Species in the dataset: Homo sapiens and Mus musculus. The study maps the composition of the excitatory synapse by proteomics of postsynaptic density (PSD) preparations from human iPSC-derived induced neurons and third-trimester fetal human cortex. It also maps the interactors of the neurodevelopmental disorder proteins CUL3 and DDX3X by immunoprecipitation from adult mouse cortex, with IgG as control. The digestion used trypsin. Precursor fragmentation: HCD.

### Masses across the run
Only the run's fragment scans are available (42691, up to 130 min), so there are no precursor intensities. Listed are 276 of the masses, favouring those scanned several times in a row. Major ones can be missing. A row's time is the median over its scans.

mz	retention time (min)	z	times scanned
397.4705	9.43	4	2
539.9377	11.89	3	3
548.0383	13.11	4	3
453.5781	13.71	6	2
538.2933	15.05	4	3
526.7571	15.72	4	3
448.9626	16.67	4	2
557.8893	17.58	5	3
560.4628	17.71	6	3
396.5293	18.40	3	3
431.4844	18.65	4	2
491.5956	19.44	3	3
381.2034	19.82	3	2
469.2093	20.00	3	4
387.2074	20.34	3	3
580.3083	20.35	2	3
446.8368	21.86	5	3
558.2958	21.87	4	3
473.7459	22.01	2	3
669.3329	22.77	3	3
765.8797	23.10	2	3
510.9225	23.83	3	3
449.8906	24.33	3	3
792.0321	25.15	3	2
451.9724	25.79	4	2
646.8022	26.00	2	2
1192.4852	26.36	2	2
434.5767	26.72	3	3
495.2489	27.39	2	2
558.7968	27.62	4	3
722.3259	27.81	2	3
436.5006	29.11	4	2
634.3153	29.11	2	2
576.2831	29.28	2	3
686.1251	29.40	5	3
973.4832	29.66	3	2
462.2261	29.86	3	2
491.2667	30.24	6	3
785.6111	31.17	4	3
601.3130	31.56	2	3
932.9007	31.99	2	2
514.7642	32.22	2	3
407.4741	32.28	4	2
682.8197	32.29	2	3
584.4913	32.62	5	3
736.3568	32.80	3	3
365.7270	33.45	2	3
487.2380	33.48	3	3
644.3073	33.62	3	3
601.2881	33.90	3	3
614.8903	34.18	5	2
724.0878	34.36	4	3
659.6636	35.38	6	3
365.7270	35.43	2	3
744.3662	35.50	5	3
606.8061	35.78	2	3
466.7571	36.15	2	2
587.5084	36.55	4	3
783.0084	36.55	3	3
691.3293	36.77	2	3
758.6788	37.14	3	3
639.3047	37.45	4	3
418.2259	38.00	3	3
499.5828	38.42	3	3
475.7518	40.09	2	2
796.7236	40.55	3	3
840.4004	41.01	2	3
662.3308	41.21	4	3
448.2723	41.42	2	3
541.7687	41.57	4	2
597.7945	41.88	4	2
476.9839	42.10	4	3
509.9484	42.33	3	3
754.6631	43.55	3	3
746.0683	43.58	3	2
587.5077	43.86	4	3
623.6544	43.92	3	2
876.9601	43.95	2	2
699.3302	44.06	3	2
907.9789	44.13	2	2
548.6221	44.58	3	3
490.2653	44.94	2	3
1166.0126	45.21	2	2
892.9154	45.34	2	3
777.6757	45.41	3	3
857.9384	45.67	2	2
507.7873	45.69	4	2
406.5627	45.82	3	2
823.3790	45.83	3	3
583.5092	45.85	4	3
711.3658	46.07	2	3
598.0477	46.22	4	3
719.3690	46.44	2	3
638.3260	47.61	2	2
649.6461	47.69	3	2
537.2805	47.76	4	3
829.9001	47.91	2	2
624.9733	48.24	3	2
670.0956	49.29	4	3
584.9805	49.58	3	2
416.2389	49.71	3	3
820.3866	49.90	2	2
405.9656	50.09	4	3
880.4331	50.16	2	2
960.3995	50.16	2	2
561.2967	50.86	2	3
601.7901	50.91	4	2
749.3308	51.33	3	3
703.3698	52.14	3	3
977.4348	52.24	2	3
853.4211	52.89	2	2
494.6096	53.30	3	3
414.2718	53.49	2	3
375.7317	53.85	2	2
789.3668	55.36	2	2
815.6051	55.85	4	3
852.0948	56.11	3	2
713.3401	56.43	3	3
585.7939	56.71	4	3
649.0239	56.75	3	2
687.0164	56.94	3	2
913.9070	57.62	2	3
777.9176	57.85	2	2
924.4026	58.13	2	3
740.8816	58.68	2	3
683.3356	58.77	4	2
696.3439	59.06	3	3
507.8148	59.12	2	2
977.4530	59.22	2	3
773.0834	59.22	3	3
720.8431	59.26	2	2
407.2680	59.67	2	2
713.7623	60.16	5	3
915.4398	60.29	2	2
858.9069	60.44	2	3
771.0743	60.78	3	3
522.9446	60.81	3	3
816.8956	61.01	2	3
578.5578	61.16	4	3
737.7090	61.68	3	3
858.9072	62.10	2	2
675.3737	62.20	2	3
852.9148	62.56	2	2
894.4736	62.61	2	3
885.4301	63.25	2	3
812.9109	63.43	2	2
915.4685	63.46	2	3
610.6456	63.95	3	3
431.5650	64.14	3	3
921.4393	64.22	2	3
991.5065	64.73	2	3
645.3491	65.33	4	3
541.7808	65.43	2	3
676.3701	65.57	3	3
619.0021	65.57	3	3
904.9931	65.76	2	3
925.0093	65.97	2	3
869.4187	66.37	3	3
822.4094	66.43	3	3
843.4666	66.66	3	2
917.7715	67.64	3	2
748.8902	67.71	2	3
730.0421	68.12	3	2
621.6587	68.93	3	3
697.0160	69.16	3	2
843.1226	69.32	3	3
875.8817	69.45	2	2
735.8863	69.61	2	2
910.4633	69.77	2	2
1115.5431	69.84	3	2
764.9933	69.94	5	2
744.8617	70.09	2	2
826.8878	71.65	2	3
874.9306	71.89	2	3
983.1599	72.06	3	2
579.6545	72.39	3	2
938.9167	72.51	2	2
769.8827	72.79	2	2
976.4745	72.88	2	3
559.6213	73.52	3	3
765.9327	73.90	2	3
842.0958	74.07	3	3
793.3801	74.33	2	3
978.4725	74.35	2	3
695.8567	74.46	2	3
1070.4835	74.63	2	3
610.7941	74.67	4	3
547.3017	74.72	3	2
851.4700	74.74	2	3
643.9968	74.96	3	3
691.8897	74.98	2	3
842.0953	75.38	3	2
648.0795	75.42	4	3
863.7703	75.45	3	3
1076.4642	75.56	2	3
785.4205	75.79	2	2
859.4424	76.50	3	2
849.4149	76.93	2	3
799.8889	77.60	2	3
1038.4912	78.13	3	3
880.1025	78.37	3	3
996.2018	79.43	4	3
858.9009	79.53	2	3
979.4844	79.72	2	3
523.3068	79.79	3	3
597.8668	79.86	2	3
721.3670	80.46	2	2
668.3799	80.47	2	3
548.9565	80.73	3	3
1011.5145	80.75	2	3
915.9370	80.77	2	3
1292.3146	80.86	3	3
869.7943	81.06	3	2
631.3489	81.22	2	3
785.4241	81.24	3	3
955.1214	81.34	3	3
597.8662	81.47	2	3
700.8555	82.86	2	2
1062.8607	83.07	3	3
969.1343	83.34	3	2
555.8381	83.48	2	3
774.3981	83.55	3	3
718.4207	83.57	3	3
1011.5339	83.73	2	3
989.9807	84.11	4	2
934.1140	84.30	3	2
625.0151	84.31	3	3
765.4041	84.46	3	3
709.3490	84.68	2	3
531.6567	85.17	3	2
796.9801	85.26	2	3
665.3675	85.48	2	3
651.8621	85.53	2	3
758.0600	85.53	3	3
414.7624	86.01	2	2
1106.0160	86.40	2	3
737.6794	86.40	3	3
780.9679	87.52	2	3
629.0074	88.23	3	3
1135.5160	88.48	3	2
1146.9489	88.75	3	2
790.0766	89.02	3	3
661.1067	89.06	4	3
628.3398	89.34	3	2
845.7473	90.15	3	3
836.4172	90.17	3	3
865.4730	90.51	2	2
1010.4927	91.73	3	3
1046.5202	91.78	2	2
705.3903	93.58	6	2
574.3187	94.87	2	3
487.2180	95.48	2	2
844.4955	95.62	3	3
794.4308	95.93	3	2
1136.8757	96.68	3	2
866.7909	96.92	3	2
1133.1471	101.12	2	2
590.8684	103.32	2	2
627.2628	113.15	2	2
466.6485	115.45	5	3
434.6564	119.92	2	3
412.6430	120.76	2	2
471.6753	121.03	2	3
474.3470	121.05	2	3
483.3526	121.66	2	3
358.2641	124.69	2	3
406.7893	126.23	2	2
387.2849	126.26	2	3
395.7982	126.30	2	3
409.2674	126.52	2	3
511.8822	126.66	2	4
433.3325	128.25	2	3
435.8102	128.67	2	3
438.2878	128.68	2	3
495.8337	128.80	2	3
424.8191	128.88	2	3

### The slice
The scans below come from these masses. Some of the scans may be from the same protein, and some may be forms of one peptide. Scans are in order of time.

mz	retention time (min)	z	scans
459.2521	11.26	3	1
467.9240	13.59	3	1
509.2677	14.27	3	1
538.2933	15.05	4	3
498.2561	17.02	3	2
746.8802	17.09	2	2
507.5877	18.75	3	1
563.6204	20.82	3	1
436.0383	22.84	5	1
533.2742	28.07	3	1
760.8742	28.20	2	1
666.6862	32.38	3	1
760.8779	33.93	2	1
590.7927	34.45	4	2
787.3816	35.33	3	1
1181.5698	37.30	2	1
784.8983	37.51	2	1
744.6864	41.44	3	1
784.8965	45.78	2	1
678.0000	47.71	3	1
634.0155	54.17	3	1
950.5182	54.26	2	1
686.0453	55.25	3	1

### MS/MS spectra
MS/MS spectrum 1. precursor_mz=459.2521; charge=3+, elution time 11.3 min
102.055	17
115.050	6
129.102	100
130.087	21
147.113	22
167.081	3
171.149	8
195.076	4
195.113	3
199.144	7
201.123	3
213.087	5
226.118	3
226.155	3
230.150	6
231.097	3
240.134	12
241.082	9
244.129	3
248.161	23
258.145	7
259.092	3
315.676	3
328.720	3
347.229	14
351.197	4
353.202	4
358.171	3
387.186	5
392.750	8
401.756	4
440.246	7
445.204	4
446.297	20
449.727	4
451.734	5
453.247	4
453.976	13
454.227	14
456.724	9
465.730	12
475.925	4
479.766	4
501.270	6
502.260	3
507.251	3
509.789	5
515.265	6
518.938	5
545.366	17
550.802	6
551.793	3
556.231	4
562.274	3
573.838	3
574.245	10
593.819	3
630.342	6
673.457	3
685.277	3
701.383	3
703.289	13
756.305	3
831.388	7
Top hit: GGDKSEEKVVVTK
Confidence in the match: 99%
Protein: Neurofilament medium polypeptide (NEFM, P07197)
Assigned peaks: 147.113 [y1]; 248.161 [y2]; 347.229 [y3]; 446.297 [y4]; 545.366 [y5]; 673.457 [y6]; 401.756 [y7²⁺]; 509.789 [y9²⁺]; 573.838 [y10²⁺]; 440.246 [y12³⁺]; 115.050 [b2]; 358.171 [b4]; 445.204 [b5]; 574.245 [b6]; 703.289 [b7]; 831.388 [b8]; 465.730 [b9²⁺]; 515.265 [b10²⁺]; 129.102 [y1-H2O]; 130.087 [y1-NH3]; 230.150 [y2-H2O]; 328.720 [y6-NH3²⁺]; 392.750 [y7-H2O²⁺]; 556.231 [b6-H2O]; 685.277 [b7-H2O]; 456.724 [b9-H2O²⁺]; 453.247 [parent-H2O³⁺]; 171.149 [internal VV-CO]; 199.144 [internal VV]; 201.123 [internal VT]; 231.097 [internal EE-CO]; 240.134 [internal EK-H2O]; 241.082 [internal EE-H2O]; 244.129 [internal DK]; 258.145 [internal EK]; 259.092 [internal EE]; 387.186 [internal EEK]; 102.055 [E immonium]

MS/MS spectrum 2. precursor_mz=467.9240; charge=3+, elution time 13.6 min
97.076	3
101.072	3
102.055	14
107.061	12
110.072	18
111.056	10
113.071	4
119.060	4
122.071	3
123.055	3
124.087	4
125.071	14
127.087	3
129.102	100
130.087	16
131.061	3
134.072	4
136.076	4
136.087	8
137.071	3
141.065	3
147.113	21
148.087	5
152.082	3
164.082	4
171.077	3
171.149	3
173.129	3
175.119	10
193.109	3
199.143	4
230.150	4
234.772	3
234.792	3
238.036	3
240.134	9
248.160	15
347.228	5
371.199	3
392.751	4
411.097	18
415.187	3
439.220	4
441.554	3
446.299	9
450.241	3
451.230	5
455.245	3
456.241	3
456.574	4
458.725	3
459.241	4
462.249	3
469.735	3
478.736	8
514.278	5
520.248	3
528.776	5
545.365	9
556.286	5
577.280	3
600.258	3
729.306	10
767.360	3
Relative to scan 1, the neutral mass is about 26.02 Da heavier. Shared peaks include scan 1's y1, y2, y3, y4 and y5. Moved by the same mass, divided by the ion's charge: scan 1's b2 to 141.065, b6 to 600.258, b7 to 729.306, b9²⁺ to 478.736.
Top hit: [Delta:H(2)C(2)]-GGDKSEEKVVVTK
Confidence in the match: 85%
Protein: Neurofilament medium polypeptide (NEFM, P07197)
Assigned peaks: 147.113 [y1]; 248.160 [y2]; 347.228 [y3]; 446.299 [y4]; 545.365 [y5]; 141.065 [b2]; 600.258 [b6]; 729.306 [b7]; 478.736 [b9²⁺]; 129.102 [y1-H2O]; 130.087 [y1-NH3]; 230.150 [y2-H2O]; 392.751 [y7-H2O²⁺]; 123.055 [b2-H2O]; 469.735 [b9-H2O²⁺]; 113.071 [a2]; 462.249 [parent-NH3³⁺]; 102.055 [E immonium]

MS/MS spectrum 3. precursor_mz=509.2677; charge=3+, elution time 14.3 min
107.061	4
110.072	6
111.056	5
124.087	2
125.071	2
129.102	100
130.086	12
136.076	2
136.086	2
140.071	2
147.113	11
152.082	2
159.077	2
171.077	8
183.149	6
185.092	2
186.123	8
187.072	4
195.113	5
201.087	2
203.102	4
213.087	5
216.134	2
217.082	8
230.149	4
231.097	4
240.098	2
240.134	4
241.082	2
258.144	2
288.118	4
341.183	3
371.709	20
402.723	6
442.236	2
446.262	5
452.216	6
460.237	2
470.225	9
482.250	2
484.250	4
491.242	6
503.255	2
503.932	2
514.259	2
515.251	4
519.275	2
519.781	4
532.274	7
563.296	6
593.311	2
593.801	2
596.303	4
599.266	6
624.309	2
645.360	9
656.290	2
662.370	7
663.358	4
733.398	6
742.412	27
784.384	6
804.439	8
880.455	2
Top hit: ET[Dehydrated]KEEGKPLQQEK
Confidence in the match: 25%
Other contenders: ETKEE[Dehydrated]GKPLQQEK (prob. 25%); ETKE[Dehydrated]EGKPLQQEK (prob. 20%); E[Dehydrated]TKEEGKPLQQEK (prob. 20%)
The fragments leave the site open.
Protein: Neurofilament medium polypeptide (NEFM, P07197)
Assigned peaks for the leading candidate: 147.113 [y1]; 532.274 [y4]; 645.360 [y5]; 742.412 [y6]; 371.709 [y6²⁺]; 593.311 [y10²⁺]; 213.087 [b2]; 341.183 [b3]; 470.225 [b4]; 599.266 [b5]; 656.290 [b6]; 784.384 [b7]; 129.102 [y1-H2O]; 130.086 [y1-NH3]; 258.144 [y2-H2O]; 514.259 [y4-H2O]; 515.251 [y4-NH3]; 519.781 [y9-H2O²⁺]; 452.216 [b4-H2O]; 185.092 [a2]; 596.303 [internal PLQQE]

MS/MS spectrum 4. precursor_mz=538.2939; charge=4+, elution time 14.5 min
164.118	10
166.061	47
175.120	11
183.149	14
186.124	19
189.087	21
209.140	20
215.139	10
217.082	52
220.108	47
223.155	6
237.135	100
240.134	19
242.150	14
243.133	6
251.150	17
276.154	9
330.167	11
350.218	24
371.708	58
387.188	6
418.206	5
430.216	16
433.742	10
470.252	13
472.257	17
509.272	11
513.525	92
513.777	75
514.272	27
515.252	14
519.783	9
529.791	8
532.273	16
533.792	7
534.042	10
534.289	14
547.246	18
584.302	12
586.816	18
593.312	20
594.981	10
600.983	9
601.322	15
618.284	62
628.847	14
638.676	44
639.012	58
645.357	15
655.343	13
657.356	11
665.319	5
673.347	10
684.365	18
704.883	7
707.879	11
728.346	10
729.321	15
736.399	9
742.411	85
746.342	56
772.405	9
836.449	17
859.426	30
Top hit: VHLEKETKEEGKPLQQEK
Confidence in the match: 99%
Protein: Neurofilament medium polypeptide (NEFM, P07197)
Assigned peaks: 276.154 [y2]; 532.273 [y4]; 645.357 [y5]; 742.411 [y6]; 371.708 [y6²⁺]; 593.312 [y10²⁺]; 657.356 [y11²⁺]; 707.879 [y12²⁺]; 472.257 [y12³⁺]; 772.405 [y13²⁺]; 836.449 [y14²⁺]; 600.983 [y15³⁺]; 638.676 [y16³⁺]; 684.365 [y17³⁺]; 513.525 [y17⁴⁺]; 237.135 [b2]; 350.218 [b3]; 240.134 [b4²⁺]; 736.399 [b6]; 470.252 [b12³⁺]; 387.188 [y3-NH3]; 515.252 [y4-NH3]; 519.783 [y9-H2O²⁺]; 584.302 [y10-H2O²⁺]; 209.140 [a2]; 533.792 [parent-H2O⁴⁺]; 186.124 [internal GK]; 215.139 [internal LE-CO]; 223.155 [internal HL-CO]; 242.150 [internal LQ]; 243.133 [internal LE]; 251.150 [internal HL]; 513.777 [y17⁴⁺+i]; 534.042 [parent-H2O⁴⁺+i]; 534.289 [parent-H2O⁴⁺+2i]; 601.322 [y15³⁺+i]; 639.012 [y16³⁺+i]

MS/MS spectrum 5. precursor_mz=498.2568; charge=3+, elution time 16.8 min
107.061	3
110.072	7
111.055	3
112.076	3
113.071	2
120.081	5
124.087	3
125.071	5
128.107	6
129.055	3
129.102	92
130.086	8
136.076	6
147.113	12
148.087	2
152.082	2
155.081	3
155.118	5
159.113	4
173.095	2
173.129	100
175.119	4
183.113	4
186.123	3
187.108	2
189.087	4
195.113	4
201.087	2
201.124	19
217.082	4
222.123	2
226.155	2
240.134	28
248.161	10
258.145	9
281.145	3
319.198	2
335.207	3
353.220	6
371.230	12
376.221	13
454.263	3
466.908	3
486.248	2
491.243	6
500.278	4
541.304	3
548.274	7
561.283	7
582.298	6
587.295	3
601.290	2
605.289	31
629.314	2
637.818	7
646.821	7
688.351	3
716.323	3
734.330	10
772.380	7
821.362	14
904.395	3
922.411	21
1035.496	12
Top hit: TVEKITSEGGDGATK
Confidence in the match: 99%
Protein: Neurofilament medium polypeptide (NEFM, P07197)
Assigned peaks: 147.113 [y1]; 248.161 [y2]; 319.198 [y3]; 376.221 [y4]; 491.243 [y5]; 548.274 [y6]; 605.289 [y7]; 734.330 [y8]; 821.362 [y9]; 922.411 [y10]; 1035.496 [y11]; 582.298 [y12²⁺]; 646.821 [y13²⁺]; 201.124 [b2]; 129.102 [y1-H2O]; 130.086 [y1-NH3]; 716.323 [y8-H2O]; 904.395 [y10-H2O]; 637.818 [y13-H2O²⁺]; 183.113 [b2-H2O]; 173.129 [a2]; 189.087 [internal TS]; 217.082 [internal SE]; 240.134 [internal EK-H2O]; 258.145 [internal EK]; 353.220 [internal EKI-H2O]; 371.230 [internal EKI]

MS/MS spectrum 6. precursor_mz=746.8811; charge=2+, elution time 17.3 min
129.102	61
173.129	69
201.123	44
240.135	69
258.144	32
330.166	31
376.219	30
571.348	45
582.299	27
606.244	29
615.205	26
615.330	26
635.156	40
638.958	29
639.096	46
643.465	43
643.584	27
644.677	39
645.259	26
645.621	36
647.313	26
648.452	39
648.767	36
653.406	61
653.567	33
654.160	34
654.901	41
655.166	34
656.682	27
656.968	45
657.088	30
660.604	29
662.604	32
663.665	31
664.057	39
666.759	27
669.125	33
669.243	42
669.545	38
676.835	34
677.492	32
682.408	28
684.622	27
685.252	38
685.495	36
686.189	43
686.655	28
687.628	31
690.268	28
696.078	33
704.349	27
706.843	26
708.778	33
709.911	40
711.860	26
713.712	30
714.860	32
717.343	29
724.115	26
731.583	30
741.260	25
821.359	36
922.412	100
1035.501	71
The same neutral mass as scan 5, at another charge. Recurring here: scan 5's b2, y4, y9, y10, y11 and y12²⁺.
Top hit: TVEKITSEGGDGATK
Confidence in the match: 90%
Protein: Neurofilament medium polypeptide (NEFM, P07197)
Assigned peaks: 376.219 [y4]; 821.359 [y9]; 922.412 [y10]; 1035.501 [y11]; 582.299 [y12²⁺]; 201.123 [b2]; 330.166 [b3]; 571.348 [b5]; 129.102 [y1-H2O]; 173.129 [a2]

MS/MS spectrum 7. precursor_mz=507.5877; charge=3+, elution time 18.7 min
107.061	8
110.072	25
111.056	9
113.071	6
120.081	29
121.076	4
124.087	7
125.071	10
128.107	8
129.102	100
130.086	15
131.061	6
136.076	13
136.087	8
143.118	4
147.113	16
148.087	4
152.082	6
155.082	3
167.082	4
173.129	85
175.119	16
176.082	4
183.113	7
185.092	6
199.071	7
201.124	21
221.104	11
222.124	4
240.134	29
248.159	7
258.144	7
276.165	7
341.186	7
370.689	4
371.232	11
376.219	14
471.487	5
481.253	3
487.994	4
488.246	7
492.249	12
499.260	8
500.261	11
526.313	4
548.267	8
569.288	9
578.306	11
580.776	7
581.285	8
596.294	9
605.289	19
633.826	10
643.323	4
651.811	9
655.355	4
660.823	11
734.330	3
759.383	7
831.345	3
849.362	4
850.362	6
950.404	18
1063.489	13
Against scan 5, this peptide measures about 27.99 Da heavier. Shared peaks include scan 5's b2, y1, y2, y4, y6, y7 and y8. Shifted by that mass, divided by the ion's charge: scan 5's y9 to 849.362, y10 to 950.404, y11 to 1063.489, y12²⁺ to 596.294, y13²⁺ to 660.823.
Top hit: TVEKITS[Formyl]EGGDGATK
Confidence in the match: 90%
Protein: Neurofilament medium polypeptide (NEFM, P07197)
Assigned peaks: 147.113 [y1]; 248.159 [y2]; 376.219 [y4]; 548.267 [y6]; 605.289 [y7]; 734.330 [y8]; 849.362 [y9]; 950.404 [y10]; 1063.489 [y11]; 596.294 [y12²⁺]; 660.823 [y13²⁺]; 201.124 [b2]; 129.102 [y1-H2O]; 130.086 [y1-NH3]; 831.345 [y9-H2O]; 651.811 [y13-H2O²⁺]; 183.113 [b2-H2O]; 173.129 [a2]; 371.232 [internal EKI]

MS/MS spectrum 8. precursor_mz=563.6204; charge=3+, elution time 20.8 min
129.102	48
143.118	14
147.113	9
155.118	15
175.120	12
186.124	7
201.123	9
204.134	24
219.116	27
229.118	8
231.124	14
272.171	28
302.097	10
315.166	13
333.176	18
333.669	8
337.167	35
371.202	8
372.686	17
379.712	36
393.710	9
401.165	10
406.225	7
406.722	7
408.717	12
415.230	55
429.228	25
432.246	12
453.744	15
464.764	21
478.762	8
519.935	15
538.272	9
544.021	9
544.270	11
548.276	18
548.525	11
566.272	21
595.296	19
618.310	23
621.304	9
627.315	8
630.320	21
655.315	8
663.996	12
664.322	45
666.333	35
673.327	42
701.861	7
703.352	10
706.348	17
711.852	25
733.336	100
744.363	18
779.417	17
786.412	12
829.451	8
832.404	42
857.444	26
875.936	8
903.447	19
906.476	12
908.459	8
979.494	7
Top hit: GSRKEDIAVN[Deamidated]GEVEGK
Confidence in the match: 99%
Protein: Neurofilament medium polypeptide (NEFM, P07197)
Assigned peaks: 147.113 [y1]; 204.134 [y2]; 333.176 [y3]; 432.246 [y4]; 618.310 [y6]; 733.336 [y7]; 832.404 [y8]; 903.447 [y9]; 673.327 [b6]; 337.167 [b6²⁺]; 786.412 [b7]; 393.710 [b7²⁺]; 857.444 [b8]; 429.228 [b8²⁺]; 478.762 [b9²⁺]; 129.102 [y1-H2O]; 186.124 [y2-H2O]; 315.166 [y3-H2O]; 655.315 [b6-H2O]; 829.451 [a8]; 302.097 [internal N[Deamidated]GE]; 401.165 [internal VN[Deamidated]GE]

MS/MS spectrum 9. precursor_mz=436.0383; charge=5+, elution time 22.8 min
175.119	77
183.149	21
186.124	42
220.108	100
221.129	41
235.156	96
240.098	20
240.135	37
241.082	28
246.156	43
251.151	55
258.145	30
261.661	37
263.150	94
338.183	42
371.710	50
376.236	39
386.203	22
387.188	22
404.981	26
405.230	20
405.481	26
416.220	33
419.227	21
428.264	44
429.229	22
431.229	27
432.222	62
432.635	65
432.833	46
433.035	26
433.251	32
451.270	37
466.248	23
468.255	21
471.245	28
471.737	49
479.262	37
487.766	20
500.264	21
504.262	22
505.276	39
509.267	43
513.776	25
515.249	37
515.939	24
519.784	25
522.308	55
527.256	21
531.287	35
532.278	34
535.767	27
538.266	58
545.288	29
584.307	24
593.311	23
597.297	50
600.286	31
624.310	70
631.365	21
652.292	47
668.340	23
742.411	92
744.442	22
Top hit: [Delta:H(2)C(2)]-VHLEKETKEEGKPLQQEK
Confidence in the match: 40%
Protein: Neurofilament medium polypeptide (NEFM, P07197), if the peptide is right
Assigned peaks: 532.278 [y4]; 742.411 [y6]; 371.710 [y6²⁺]; 593.311 [y10²⁺]; 263.150 [b2]; 376.236 [b3]; 505.276 [b4]; 258.145 [y2-H2O]; 386.203 [y3-H2O]; 387.188 [y3-NH3]; 515.249 [y4-NH3]; 519.784 [y9-H2O²⁺]; 584.307 [y10-H2O²⁺]; 487.766 [b8-NH3²⁺]; 235.156 [a2]; 432.635 [parent-NH3⁵⁺]; 432.833 [parent-NH3⁵⁺+i]; 433.035 [parent-NH3⁵⁺+2i]

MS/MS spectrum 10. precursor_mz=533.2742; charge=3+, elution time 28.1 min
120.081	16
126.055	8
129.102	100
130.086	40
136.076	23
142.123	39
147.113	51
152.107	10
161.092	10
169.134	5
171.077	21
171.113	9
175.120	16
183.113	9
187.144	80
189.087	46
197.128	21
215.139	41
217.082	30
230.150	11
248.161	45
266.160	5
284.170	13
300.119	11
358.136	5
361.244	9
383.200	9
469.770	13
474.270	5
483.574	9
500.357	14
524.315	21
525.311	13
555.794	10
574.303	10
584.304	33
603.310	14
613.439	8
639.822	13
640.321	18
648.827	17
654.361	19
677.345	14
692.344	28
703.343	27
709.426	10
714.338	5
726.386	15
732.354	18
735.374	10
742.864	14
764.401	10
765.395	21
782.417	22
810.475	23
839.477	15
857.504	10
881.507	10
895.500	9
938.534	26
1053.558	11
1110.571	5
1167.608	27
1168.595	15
Top hit: ITSEGGDGATK[Carbamidomethyl]YITK
Confidence in the match: 75%
Protein: Neurofilament medium polypeptide (NEFM, P07197), if the peptide is right
Assigned peaks: 147.113 [y1]; 248.161 [y2]; 361.244 [y3]; 709.426 [y5]; 810.475 [y6]; 881.507 [y7]; 938.534 [y8]; 469.770 [y8²⁺]; 1053.558 [y9]; 1110.571 [y10]; 555.794 [y10²⁺]; 1167.608 [y11]; 584.304 [y11²⁺]; 648.827 [y12²⁺]; 692.344 [y13²⁺]; 742.864 [y14²⁺]; 215.139 [b2]; 129.102 [y1-H2O]; 130.086 [y1-NH3]; 230.150 [y2-H2O]; 639.822 [y12-H2O²⁺]; 197.128 [b2-H2O]; 187.144 [a2]; 161.092 [internal TS-CO]; 171.077 [internal TS-H2O]; 189.087 [internal TS]; 217.082 [internal SE]; 136.076 [Y immonium]; 640.321 [y12-H2O²⁺+i]

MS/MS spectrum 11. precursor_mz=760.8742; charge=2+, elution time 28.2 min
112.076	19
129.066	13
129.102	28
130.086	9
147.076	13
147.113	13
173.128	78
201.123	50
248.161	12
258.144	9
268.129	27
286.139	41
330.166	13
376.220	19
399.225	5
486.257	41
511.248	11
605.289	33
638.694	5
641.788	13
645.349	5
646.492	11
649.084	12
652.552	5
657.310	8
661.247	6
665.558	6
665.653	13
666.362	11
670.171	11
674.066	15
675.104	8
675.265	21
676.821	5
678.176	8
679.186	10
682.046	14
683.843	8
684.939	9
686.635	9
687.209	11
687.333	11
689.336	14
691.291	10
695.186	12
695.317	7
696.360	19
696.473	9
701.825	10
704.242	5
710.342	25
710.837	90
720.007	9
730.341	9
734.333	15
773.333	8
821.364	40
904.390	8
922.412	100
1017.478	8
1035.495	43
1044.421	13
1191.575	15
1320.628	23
The same neutral mass as scan 7, at another charge, but 9 min later. A modification may sit on another residue here, which would move the fragments between the two sites. The peaks in common include that scan's b2, y1, y2, y4, y7 and y8.
Top hit: TVEK[Formyl]ITSEGGDGATK
Confidence in the match: 90%
Protein: Neurofilament medium polypeptide (NEFM, P07197)
Assigned peaks: 147.113 [y1]; 248.161 [y2]; 376.220 [y4]; 605.289 [y7]; 734.333 [y8]; 821.364 [y9]; 922.412 [y10]; 1035.495 [y11]; 1191.575 [y12]; 1320.628 [y13]; 201.123 [b2]; 330.166 [b3]; 486.257 [b4]; 129.102 [y1-H2O]; 130.086 [y1-NH3]; 1017.478 [y11-H2O]; 173.128 [a2]; 129.066 [internal GA]; 258.144 [internal EK[Formyl]-CO]; 268.129 [internal EK[Formyl]-H2O]; 286.139 [internal EK[Formyl]]; 399.225 [internal EK[Formyl]I]

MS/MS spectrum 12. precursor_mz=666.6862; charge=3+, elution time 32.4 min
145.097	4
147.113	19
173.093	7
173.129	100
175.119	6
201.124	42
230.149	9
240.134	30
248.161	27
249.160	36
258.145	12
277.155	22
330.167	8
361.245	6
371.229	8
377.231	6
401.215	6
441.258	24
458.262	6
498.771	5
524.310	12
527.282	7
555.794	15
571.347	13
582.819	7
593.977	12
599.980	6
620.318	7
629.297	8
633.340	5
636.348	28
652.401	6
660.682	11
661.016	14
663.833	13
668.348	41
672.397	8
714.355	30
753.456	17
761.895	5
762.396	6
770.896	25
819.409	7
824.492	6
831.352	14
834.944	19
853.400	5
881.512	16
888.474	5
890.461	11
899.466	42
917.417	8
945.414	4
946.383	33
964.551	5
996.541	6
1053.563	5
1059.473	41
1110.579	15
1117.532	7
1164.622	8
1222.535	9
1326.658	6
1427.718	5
Against scan 5, the neutral mass is about 505.29 Da heavier. Recurring here: scan 5's b2, y1 and y2. Moved by the same mass: scan 5's y3 to 824.492 (y7 here), y4 to 881.512 (y8 here), y5 to 996.541 (y9 here), y6 to 1053.563 (y10 here), y7 to 1110.579 (y11 here).
Top hit: TVEKITSEGGDGATKYITK
Confidence in the match: 99%
Protein: Neurofilament medium polypeptide (NEFM, P07197)
Assigned peaks: 147.113 [y1]; 248.161 [y2]; 361.245 [y3]; 524.310 [y4]; 652.401 [y5]; 753.456 [y6]; 377.231 [y6²⁺]; 824.492 [y7]; 881.512 [y8]; 441.258 [y8²⁺]; 996.541 [y9]; 498.771 [y9²⁺]; 1053.563 [y10]; 527.282 [y10²⁺]; 1110.579 [y11]; 555.794 [y11²⁺]; 620.318 [y12²⁺]; 1326.658 [y13]; 663.833 [y13²⁺]; 1427.718 [y14]; 714.355 [y14²⁺]; 770.896 [y15²⁺]; 834.944 [y16²⁺]; 899.466 [y17²⁺]; 599.980 [y17³⁺]; 201.124 [b2]; 330.167 [b3]; 458.262 [b4]; 571.347 [b5]; 672.397 [b6]; 888.474 [b8]; 1117.532 [b11]; 819.409 [b16²⁺]; 230.149 [y2-H2O]; 761.895 [y15-H2O²⁺]; 762.396 [y15-NH3²⁺]; 890.461 [y17-H2O²⁺]; 173.129 [a2]; 660.682 [parent-H2O³⁺]; 661.016 [parent-NH3³⁺]; 145.097 [internal AT-CO]; 173.093 [internal AT]; 240.134 [internal EK-H2O]; 249.160 [internal YI-CO]; 258.145 [internal EK]; 277.155 [internal YI]; 371.229 [internal EKI]

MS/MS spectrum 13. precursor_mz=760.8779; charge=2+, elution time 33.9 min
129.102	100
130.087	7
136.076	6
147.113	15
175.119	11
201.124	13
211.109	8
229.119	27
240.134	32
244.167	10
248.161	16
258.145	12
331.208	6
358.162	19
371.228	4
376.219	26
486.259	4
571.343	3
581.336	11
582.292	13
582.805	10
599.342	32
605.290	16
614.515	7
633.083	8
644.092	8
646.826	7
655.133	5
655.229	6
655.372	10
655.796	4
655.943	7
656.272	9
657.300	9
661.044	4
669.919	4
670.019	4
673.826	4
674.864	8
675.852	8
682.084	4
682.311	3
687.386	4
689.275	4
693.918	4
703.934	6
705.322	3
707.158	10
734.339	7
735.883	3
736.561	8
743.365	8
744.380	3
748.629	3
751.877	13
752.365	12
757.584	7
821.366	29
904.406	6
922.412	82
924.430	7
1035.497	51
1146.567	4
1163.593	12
Same neutral mass as scan 7, in a different charge state, but 15 min later. A modification may sit on another residue here, which would move the fragments between the two sites. Shared peaks include that scan's y1, y2, y4, y7 and y8.
Top hit: [Formyl]-TVEKITSEGGDGATK
Confidence in the match: 90%
Protein: Neurofilament medium polypeptide (NEFM, P07197)
Assigned peaks: 147.113 [y1]; 248.161 [y2]; 376.219 [y4]; 605.290 [y7]; 734.339 [y8]; 821.366 [y9]; 922.412 [y10]; 1035.497 [y11]; 1163.593 [y12]; 646.826 [y13²⁺]; 229.119 [b2]; 358.162 [b3]; 486.259 [b4]; 599.342 [b5]; 129.102 [y1-H2O]; 130.087 [y1-NH3]; 904.406 [y10-H2O]; 1146.567 [y12-NH3]; 211.109 [b2-H2O]; 581.336 [b5-H2O]; 201.124 [a2]; 571.343 [a5]; 751.877 [parent-H2O²⁺]; 752.365 [parent-NH3²⁺]; 240.134 [internal EK-H2O]; 258.145 [internal EK]; 371.228 [internal EKI]

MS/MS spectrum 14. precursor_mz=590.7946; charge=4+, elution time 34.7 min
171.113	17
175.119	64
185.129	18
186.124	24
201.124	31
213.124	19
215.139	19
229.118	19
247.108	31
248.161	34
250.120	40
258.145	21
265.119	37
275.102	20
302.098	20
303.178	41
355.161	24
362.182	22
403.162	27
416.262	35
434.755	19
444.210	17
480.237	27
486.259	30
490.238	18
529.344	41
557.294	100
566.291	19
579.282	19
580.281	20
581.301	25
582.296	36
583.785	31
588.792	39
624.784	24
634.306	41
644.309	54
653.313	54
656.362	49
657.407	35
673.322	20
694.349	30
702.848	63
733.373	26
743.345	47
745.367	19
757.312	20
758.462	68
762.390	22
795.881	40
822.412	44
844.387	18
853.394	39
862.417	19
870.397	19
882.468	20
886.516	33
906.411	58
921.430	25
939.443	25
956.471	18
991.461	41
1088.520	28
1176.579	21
Top hit: KEDIAVNGEVEGKEEVEQETK
Confidence in the match: 99%
Protein: Neurofilament medium polypeptide (NEFM, P07197)
Assigned peaks: 248.161 [y2]; 634.306 [y5]; 733.373 [y6]; 862.417 [y7]; 991.461 [y8]; 1176.579 [y10]; 588.792 [y10²⁺]; 653.313 [y11²⁺]; 702.848 [y12²⁺]; 795.881 [y14²⁺]; 258.145 [b2]; 486.259 [b4]; 557.294 [b5]; 656.362 [b6]; 956.471 [b9]; 580.281 [y10-NH3²⁺]; 644.309 [y11-H2O²⁺]; 844.387 [y15-NH3²⁺]; 355.161 [b3-H2O]; 939.443 [b9-NH3]; 583.785 [b11-H2O²⁺]; 444.210 [internal EGKE]

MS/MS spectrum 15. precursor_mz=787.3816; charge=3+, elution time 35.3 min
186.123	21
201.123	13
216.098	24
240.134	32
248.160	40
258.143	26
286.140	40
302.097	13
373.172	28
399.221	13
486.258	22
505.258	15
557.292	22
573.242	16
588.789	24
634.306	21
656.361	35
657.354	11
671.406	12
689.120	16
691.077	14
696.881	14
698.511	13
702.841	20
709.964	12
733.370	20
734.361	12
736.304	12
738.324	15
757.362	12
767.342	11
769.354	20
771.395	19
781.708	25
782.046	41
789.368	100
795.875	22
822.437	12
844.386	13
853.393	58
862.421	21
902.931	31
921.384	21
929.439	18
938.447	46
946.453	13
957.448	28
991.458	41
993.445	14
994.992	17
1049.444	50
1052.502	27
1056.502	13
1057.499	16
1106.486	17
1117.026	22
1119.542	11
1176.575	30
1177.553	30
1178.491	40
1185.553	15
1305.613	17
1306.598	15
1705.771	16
Same neutral mass as scan 14, at another charge. The peaks in common include that scan's y5, y6, y7, y8, y10, y10²⁺, y12²⁺ and y14²⁺.
Top hit: KEDIAVNGEVEGKEEVEQETK
Confidence in the match: 90%
Protein: Neurofilament medium polypeptide (NEFM, P07197)
Assigned peaks: 248.160 [y2]; 505.258 [y4]; 634.306 [y5]; 733.370 [y6]; 862.421 [y7]; 991.458 [y8]; 1119.542 [y9]; 1176.575 [y10]; 588.789 [y10²⁺]; 1305.613 [y11]; 702.841 [y12²⁺]; 795.875 [y14²⁺]; 258.143 [b2]; 373.172 [b3]; 486.258 [b4]; 557.292 [b5]; 656.361 [b6]; 844.386 [y15-NH3²⁺]; 929.439 [y17-NH3²⁺]; 240.134 [b2-H2O]; 938.447 [b9-H2O]; 781.708 [parent-NH3³⁺]; 286.140 [internal GEV]; 399.221 [internal DIAV]; 782.046 [parent-NH3³⁺+i]

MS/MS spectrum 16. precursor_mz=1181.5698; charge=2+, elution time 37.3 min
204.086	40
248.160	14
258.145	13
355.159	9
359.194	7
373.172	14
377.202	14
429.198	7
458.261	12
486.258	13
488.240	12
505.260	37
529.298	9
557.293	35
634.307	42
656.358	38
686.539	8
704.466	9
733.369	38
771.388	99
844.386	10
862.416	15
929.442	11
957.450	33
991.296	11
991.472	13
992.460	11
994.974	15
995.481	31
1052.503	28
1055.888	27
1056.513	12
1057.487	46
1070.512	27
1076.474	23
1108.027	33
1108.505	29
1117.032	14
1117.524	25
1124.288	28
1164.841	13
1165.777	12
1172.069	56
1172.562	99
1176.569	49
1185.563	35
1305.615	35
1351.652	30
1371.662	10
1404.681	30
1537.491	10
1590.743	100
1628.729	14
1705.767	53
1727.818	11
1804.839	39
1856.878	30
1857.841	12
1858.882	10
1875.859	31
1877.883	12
Top hit: KEDIAVN[Deamidated]GEVEGKEEVEQETK with an M+1 precursor
Confidence in the match: 90%
Protein: Neurofilament medium polypeptide (NEFM, P07197)
Assigned peaks: 248.160 [y2]; 377.202 [y3]; 505.260 [y4]; 634.307 [y5]; 733.369 [y6]; 862.416 [y7]; 991.472 [y8]; 1176.569 [y10]; 1305.615 [y11]; 1404.681 [y12]; 1590.743 [y14]; 1705.767 [y15]; 1804.839 [y16]; 1875.859 [y17]; 994.974 [y18²⁺]; 1052.503 [y19²⁺]; 1117.032 [y20²⁺]; 258.145 [b2]; 373.172 [b3]; 486.258 [b4]; 557.293 [b5]; 656.358 [b6]; 771.388 [b7]; 957.450 [b9]; 1056.513 [b10]; 1185.563 [b11]; 1727.818 [b16]; 1856.878 [b17]; 1057.487 [b19²⁺]; 1108.027 [b20²⁺]; 359.194 [y3-H2O]; 488.240 [y4-NH3]; 844.386 [y15-H2O²⁺]; 1857.841 [y17-H2O]; 1858.882 [y17-NH3]; 929.442 [y17-H2O²⁺]; 1108.505 [y20-NH3²⁺]; 355.159 [b3-H2O]; 458.261 [a4]; 529.298 [a5]; 1172.069 [parent-H2O²⁺]; 1172.562 [parent-NH3²⁺]; 429.198 [internal EDIA]; 995.481 [y18²⁺+i]; 1117.524 [y20²⁺+i]

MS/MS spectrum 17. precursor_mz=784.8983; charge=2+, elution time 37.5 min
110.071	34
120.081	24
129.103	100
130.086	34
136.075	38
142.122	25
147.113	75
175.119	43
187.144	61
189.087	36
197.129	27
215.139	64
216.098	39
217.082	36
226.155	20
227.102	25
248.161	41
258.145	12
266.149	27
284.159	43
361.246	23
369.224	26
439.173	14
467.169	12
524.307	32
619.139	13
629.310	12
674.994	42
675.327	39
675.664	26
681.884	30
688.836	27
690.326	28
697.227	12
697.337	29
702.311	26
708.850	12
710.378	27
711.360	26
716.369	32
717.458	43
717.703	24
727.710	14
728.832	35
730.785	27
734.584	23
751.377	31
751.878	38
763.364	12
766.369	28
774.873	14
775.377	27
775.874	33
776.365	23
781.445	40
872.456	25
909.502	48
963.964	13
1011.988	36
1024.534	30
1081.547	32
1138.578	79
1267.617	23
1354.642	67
Against scan 12, this peptide measures about 429.25 Da lighter. Recurring here: scan 12's y1, y2, y3 and y4.
Top hit: ITSEGGDGATK[Formyl]YITK
Confidence in the match: 85%
Protein: Neurofilament medium polypeptide (NEFM, P07197)
Assigned peaks: 147.113 [y1]; 248.161 [y2]; 361.246 [y3]; 524.307 [y4]; 781.445 [y6]; 909.502 [y8]; 1024.534 [y9]; 1081.547 [y10]; 1138.578 [y11]; 1267.617 [y12]; 1354.642 [y13]; 215.139 [b2]; 129.103 [y1-H2O]; 130.086 [y1-NH3]; 197.129 [b2-H2O]; 284.159 [b3-H2O]; 187.144 [a2]; 136.075 [Y immonium]

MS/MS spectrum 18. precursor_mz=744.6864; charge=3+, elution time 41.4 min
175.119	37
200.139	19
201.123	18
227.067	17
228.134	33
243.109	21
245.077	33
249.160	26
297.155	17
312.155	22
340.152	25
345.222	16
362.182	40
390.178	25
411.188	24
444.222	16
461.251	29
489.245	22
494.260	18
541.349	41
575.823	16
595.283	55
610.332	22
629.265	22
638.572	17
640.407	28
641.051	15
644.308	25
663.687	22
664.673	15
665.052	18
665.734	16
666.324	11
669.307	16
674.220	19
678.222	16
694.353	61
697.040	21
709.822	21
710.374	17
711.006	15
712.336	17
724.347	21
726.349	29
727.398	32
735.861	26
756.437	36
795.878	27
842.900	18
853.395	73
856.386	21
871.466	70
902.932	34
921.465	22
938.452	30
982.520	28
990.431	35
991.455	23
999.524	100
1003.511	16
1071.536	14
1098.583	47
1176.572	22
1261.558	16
Relative to scan 15, the neutral mass is about 128.09 Da lighter. Recurring here: scan 15's y8, y10 and y14²⁺.
Top hit: EDIAVNGEVEGKEEVEQETK
Confidence in the match: 60%
Other contenders: YLTEHPDPNNENIVGYNNK with an M+1 precursor (prob. 5%)
Another sequence also explains some of the peaks.
Protein: Neurofilament medium polypeptide (NEFM, P07197), if the peptide is right
Assigned peaks for the leading candidate: 991.455 [y8]; 1176.572 [y10]; 795.878 [y14²⁺]; 245.077 [b2]; 644.308 [y11-H2O²⁺]; 227.067 [b2-H2O]; 340.152 [b3-H2O]; 411.188 [b4-H2O]

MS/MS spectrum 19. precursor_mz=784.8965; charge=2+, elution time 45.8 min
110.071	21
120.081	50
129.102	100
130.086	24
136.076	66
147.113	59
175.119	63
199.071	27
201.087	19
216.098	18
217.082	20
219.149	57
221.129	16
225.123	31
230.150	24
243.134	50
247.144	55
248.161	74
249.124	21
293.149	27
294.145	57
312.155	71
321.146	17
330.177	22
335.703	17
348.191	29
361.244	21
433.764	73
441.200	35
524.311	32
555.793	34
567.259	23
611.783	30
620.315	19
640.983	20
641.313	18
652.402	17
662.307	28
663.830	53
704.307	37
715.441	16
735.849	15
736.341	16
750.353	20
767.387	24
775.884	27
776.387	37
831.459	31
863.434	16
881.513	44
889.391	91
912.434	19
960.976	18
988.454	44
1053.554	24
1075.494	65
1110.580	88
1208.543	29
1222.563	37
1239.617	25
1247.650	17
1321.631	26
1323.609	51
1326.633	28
Same precursor as scan 17, but 8 min later. A modification may sit on another residue here, which would move the fragments between the two sites. The peaks in common include that scan's y1, y2, y3 and y4.
Top hit: [Formyl]-ITSEGGDGATKYITK
Confidence in the match: 75%
Other contenders: IT[Formyl]SEGGDGATKYITK (prob. 10%)
The fragments leave the site open.
Protein: Neurofilament medium polypeptide (NEFM, P07197)
Assigned peaks for the leading candidate: 147.113 [y1]; 248.161 [y2]; 361.244 [y3]; 524.311 [y4]; 652.402 [y5]; 881.513 [y8]; 1053.554 [y10]; 1110.580 [y11]; 555.793 [y11²⁺]; 1239.617 [y12]; 620.315 [y12²⁺]; 663.830 [y13²⁺]; 243.134 [b2]; 1208.543 [b12]; 1321.631 [b13]; 129.102 [y1-H2O]; 130.086 [y1-NH3]; 230.150 [y2-H2O]; 225.123 [b2-H2O]; 312.155 [b3-H2O]; 441.200 [b4-H2O]; 775.884 [parent-H2O²⁺]; 776.387 [parent-NH3²⁺]; 199.071 [internal SE-H2O]; 217.082 [internal SE]; 136.076 [Y immonium]

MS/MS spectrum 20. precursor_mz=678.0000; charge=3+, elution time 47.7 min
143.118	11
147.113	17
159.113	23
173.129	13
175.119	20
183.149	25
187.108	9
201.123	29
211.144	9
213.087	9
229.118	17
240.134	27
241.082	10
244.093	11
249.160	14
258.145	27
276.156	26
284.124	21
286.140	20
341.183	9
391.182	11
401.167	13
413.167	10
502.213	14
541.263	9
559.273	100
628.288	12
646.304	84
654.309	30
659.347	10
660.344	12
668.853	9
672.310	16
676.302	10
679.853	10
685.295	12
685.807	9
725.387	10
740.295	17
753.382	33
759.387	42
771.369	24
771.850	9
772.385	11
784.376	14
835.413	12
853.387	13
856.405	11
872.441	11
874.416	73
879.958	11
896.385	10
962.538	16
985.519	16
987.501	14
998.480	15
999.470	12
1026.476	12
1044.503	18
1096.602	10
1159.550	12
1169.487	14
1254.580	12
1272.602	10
Top hit: EEEKGVVTN[Deamidated]GLDLSPADEK with an M+1 precursor
Confidence in the match: 90%
Protein: Neurofilament medium polypeptide (NEFM, P07197)
Assigned peaks: 147.113 [y1]; 276.156 [y2]; 391.182 [y3]; 559.273 [y5]; 646.304 [y6]; 759.387 [y7]; 874.416 [y8]; 987.501 [y9]; 1159.550 [y11]; 872.441 [b8]; 1272.602 [b12]; 258.145 [y2-H2O]; 541.263 [y5-H2O]; 628.288 [y6-H2O]; 856.405 [y8-H2O]; 241.082 [b2-H2O]; 654.309 [b6-H2O]; 753.382 [b7-H2O]; 1026.476 [b10-H2O]; 1254.580 [b12-H2O]; 173.129 [internal VT-CO]; 201.123 [internal VT]; 229.118 [internal LD]; 284.124 [internal PAD]; 286.140 [internal N[Deamidated]GL]; 401.167 [internal N[Deamidated]GLD]; 413.167 [internal PADE]

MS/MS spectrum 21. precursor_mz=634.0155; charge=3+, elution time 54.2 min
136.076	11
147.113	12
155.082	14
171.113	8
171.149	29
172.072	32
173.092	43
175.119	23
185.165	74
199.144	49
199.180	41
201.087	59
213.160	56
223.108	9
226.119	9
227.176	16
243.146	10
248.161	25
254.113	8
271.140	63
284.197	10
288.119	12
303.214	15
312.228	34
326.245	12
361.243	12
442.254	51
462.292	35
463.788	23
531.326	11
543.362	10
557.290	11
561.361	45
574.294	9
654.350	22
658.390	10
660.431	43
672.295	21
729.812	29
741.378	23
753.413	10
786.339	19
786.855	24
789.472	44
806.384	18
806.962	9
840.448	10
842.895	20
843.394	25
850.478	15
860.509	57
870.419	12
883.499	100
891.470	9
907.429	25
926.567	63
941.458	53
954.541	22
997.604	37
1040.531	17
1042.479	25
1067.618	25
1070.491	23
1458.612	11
Top hit: AESPVKEEAVAEVVTITK
Confidence in the match: 99%
Protein: Neurofilament medium polypeptide (NEFM, P07197)
Assigned peaks: 147.113 [y1]; 248.161 [y2]; 361.243 [y3]; 462.292 [y4]; 561.361 [y5]; 660.431 [y6]; 789.472 [y7]; 860.509 [y8]; 806.962 [y15²⁺]; 850.478 [y16²⁺]; 201.087 [b2]; 288.119 [b3]; 741.378 [b7]; 870.419 [b8]; 941.458 [b9]; 1040.531 [b10]; 173.092 [a2]; 654.350 [internal PVKEEA]

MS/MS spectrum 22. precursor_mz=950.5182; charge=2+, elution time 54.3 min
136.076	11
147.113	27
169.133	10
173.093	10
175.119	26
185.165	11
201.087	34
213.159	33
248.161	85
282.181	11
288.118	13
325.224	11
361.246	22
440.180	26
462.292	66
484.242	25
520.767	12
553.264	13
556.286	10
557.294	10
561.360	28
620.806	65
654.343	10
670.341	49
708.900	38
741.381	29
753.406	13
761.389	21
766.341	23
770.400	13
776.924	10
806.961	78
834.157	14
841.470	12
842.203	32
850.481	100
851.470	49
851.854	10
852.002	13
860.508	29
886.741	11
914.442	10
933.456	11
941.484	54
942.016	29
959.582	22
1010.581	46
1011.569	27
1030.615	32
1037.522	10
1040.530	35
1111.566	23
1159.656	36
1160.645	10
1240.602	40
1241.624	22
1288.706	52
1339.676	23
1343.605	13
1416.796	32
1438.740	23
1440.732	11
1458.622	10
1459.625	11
Same neutral mass as scan 21, at another charge and at about the same time. Shared peaks include scan 21's y1, y2, y3, y4, y5, y8, y15²⁺ and y16²⁺.
Top hit: AESPVKEEAVAEVVTITK
Confidence in the match: 99%
Protein: Neurofilament medium polypeptide (NEFM, P07197)
Assigned peaks: 147.113 [y1]; 248.161 [y2]; 361.246 [y3]; 462.292 [y4]; 561.360 [y5]; 860.508 [y8]; 959.582 [y9]; 1030.615 [y10]; 1159.656 [y11]; 1288.706 [y12]; 1416.796 [y13]; 708.900 [y13²⁺]; 806.961 [y15²⁺]; 850.481 [y16²⁺]; 201.087 [b2]; 288.118 [b3]; 484.242 [b5]; 741.381 [b7]; 1040.530 [b10]; 520.767 [b10²⁺]; 1111.566 [b11]; 556.286 [b11²⁺]; 1240.602 [b12]; 620.806 [b12²⁺]; 1339.676 [b13]; 670.341 [b13²⁺]; 1438.740 [b14]; 770.400 [b15²⁺]; 841.470 [y16-H2O²⁺]; 761.389 [b15-H2O²⁺]; 173.093 [a2]; 942.016 [parent-NH3²⁺]; 325.224 [internal PVK]; 654.343 [internal PVKEEA]

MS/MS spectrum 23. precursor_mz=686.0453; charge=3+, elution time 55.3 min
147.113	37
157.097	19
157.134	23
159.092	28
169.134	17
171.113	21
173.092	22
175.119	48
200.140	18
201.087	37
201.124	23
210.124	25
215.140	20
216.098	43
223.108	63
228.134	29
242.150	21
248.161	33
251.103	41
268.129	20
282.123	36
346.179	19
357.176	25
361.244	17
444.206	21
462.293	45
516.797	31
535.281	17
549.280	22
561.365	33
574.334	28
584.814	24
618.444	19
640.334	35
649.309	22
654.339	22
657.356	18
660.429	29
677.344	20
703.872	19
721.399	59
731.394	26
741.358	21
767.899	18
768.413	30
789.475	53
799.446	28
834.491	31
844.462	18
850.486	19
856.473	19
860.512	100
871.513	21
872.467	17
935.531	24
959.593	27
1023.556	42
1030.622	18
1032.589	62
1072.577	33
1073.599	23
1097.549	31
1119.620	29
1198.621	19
Compared with scan 21, the neutral mass is about 156.09 Da heavier. Shared peaks include that scan's y2, y3, y4, y5, y6, y7, y8 and y16²⁺. Moved by the same mass: that scan's b2 to 357.176 (b3 here), b3 to 444.206 (b4 here), b9 to 1097.549 (b10 here).
Top hit: [Formyl]-KAESPVKEEAVAEVVTITK
Confidence in the match: 90%
Protein: Neurofilament medium polypeptide (NEFM, P07197)
Assigned peaks: 147.113 [y1]; 248.161 [y2]; 361.244 [y3]; 462.293 [y4]; 561.365 [y5]; 660.429 [y6]; 789.475 [y7]; 860.512 [y8]; 959.593 [y9]; 1030.622 [y10]; 850.486 [y16²⁺]; 157.097 [b1]; 228.134 [b2]; 357.176 [b3]; 444.206 [b4]; 640.334 [b6]; 768.413 [b7]; 1097.549 [b10]; 549.280 [b10²⁺]; 210.124 [b2-H2O]; 200.140 [a2]; 242.150 [internal AVA]

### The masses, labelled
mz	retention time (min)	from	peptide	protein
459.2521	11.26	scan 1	GGDKSEEKVVVTK	NEFM
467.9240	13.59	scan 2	[Delta:H(2)C(2)]-GGDKSEEKVVVTK	NEFM
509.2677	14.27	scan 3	ET[Dehydrated]KEEGKPLQQEK (site uncertain)	NEFM
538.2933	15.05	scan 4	VHLEKETKEEGKPLQQEK	NEFM
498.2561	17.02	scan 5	TVEKITSEGGDGATK	NEFM
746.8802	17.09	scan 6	TVEKITSEGGDGATK	NEFM
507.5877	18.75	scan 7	TVEKITS[Formyl]EGGDGATK	NEFM
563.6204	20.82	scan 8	GSRKEDIAVN[Deamidated]GEVEGK	NEFM
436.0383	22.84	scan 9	[Delta:H(2)C(2)]-VHLEKETKEEGKPLQQEK (only a guess)	NEFM, if the peptide is right
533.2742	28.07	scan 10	ITSEGGDGATK[Carbamidomethyl]YITK (uncertain)	NEFM, if the peptide is right
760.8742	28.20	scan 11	TVEK[Formyl]ITSEGGDGATK	NEFM
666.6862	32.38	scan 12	TVEKITSEGGDGATKYITK	NEFM
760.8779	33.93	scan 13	[Formyl]-TVEKITSEGGDGATK	NEFM
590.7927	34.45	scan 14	KEDIAVNGEVEGKEEVEQETK	NEFM
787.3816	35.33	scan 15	KEDIAVNGEVEGKEEVEQETK	NEFM
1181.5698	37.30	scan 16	KEDIAVN[Deamidated]GEVEGKEEVEQETK with an M+1 precursor	NEFM
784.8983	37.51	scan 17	ITSEGGDGATK[Formyl]YITK	NEFM
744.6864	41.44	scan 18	EDIAVNGEVEGKEEVEQETK (uncertain)	NEFM, if the peptide is right
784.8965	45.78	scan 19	[Formyl]-ITSEGGDGATKYITK (site uncertain)	NEFM
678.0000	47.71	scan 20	EEEKGVVTN[Deamidated]GLDLSPADEK with an M+1 precursor	NEFM
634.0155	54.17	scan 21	AESPVKEEAVAEVVTITK	NEFM
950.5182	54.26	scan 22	AESPVKEEAVAEVVTITK	NEFM
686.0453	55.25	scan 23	[Formyl]-KAESPVKEEAVAEVVTITK	NEFM

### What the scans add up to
- Scans 1, 2, 3, 4, 5, 6, 7, 8, 11, 12, 13, 14, 15, 16, 17, 19, 20, 21, 22 and 23: 11 peptides of Neurofilament medium polypeptide (NEFM, P07197). These scans cover residues 733-751, 755-772, 794-817, 824-842 and 844-875 of its 916 residues. Scans 9, 10 and 18 may belong here too.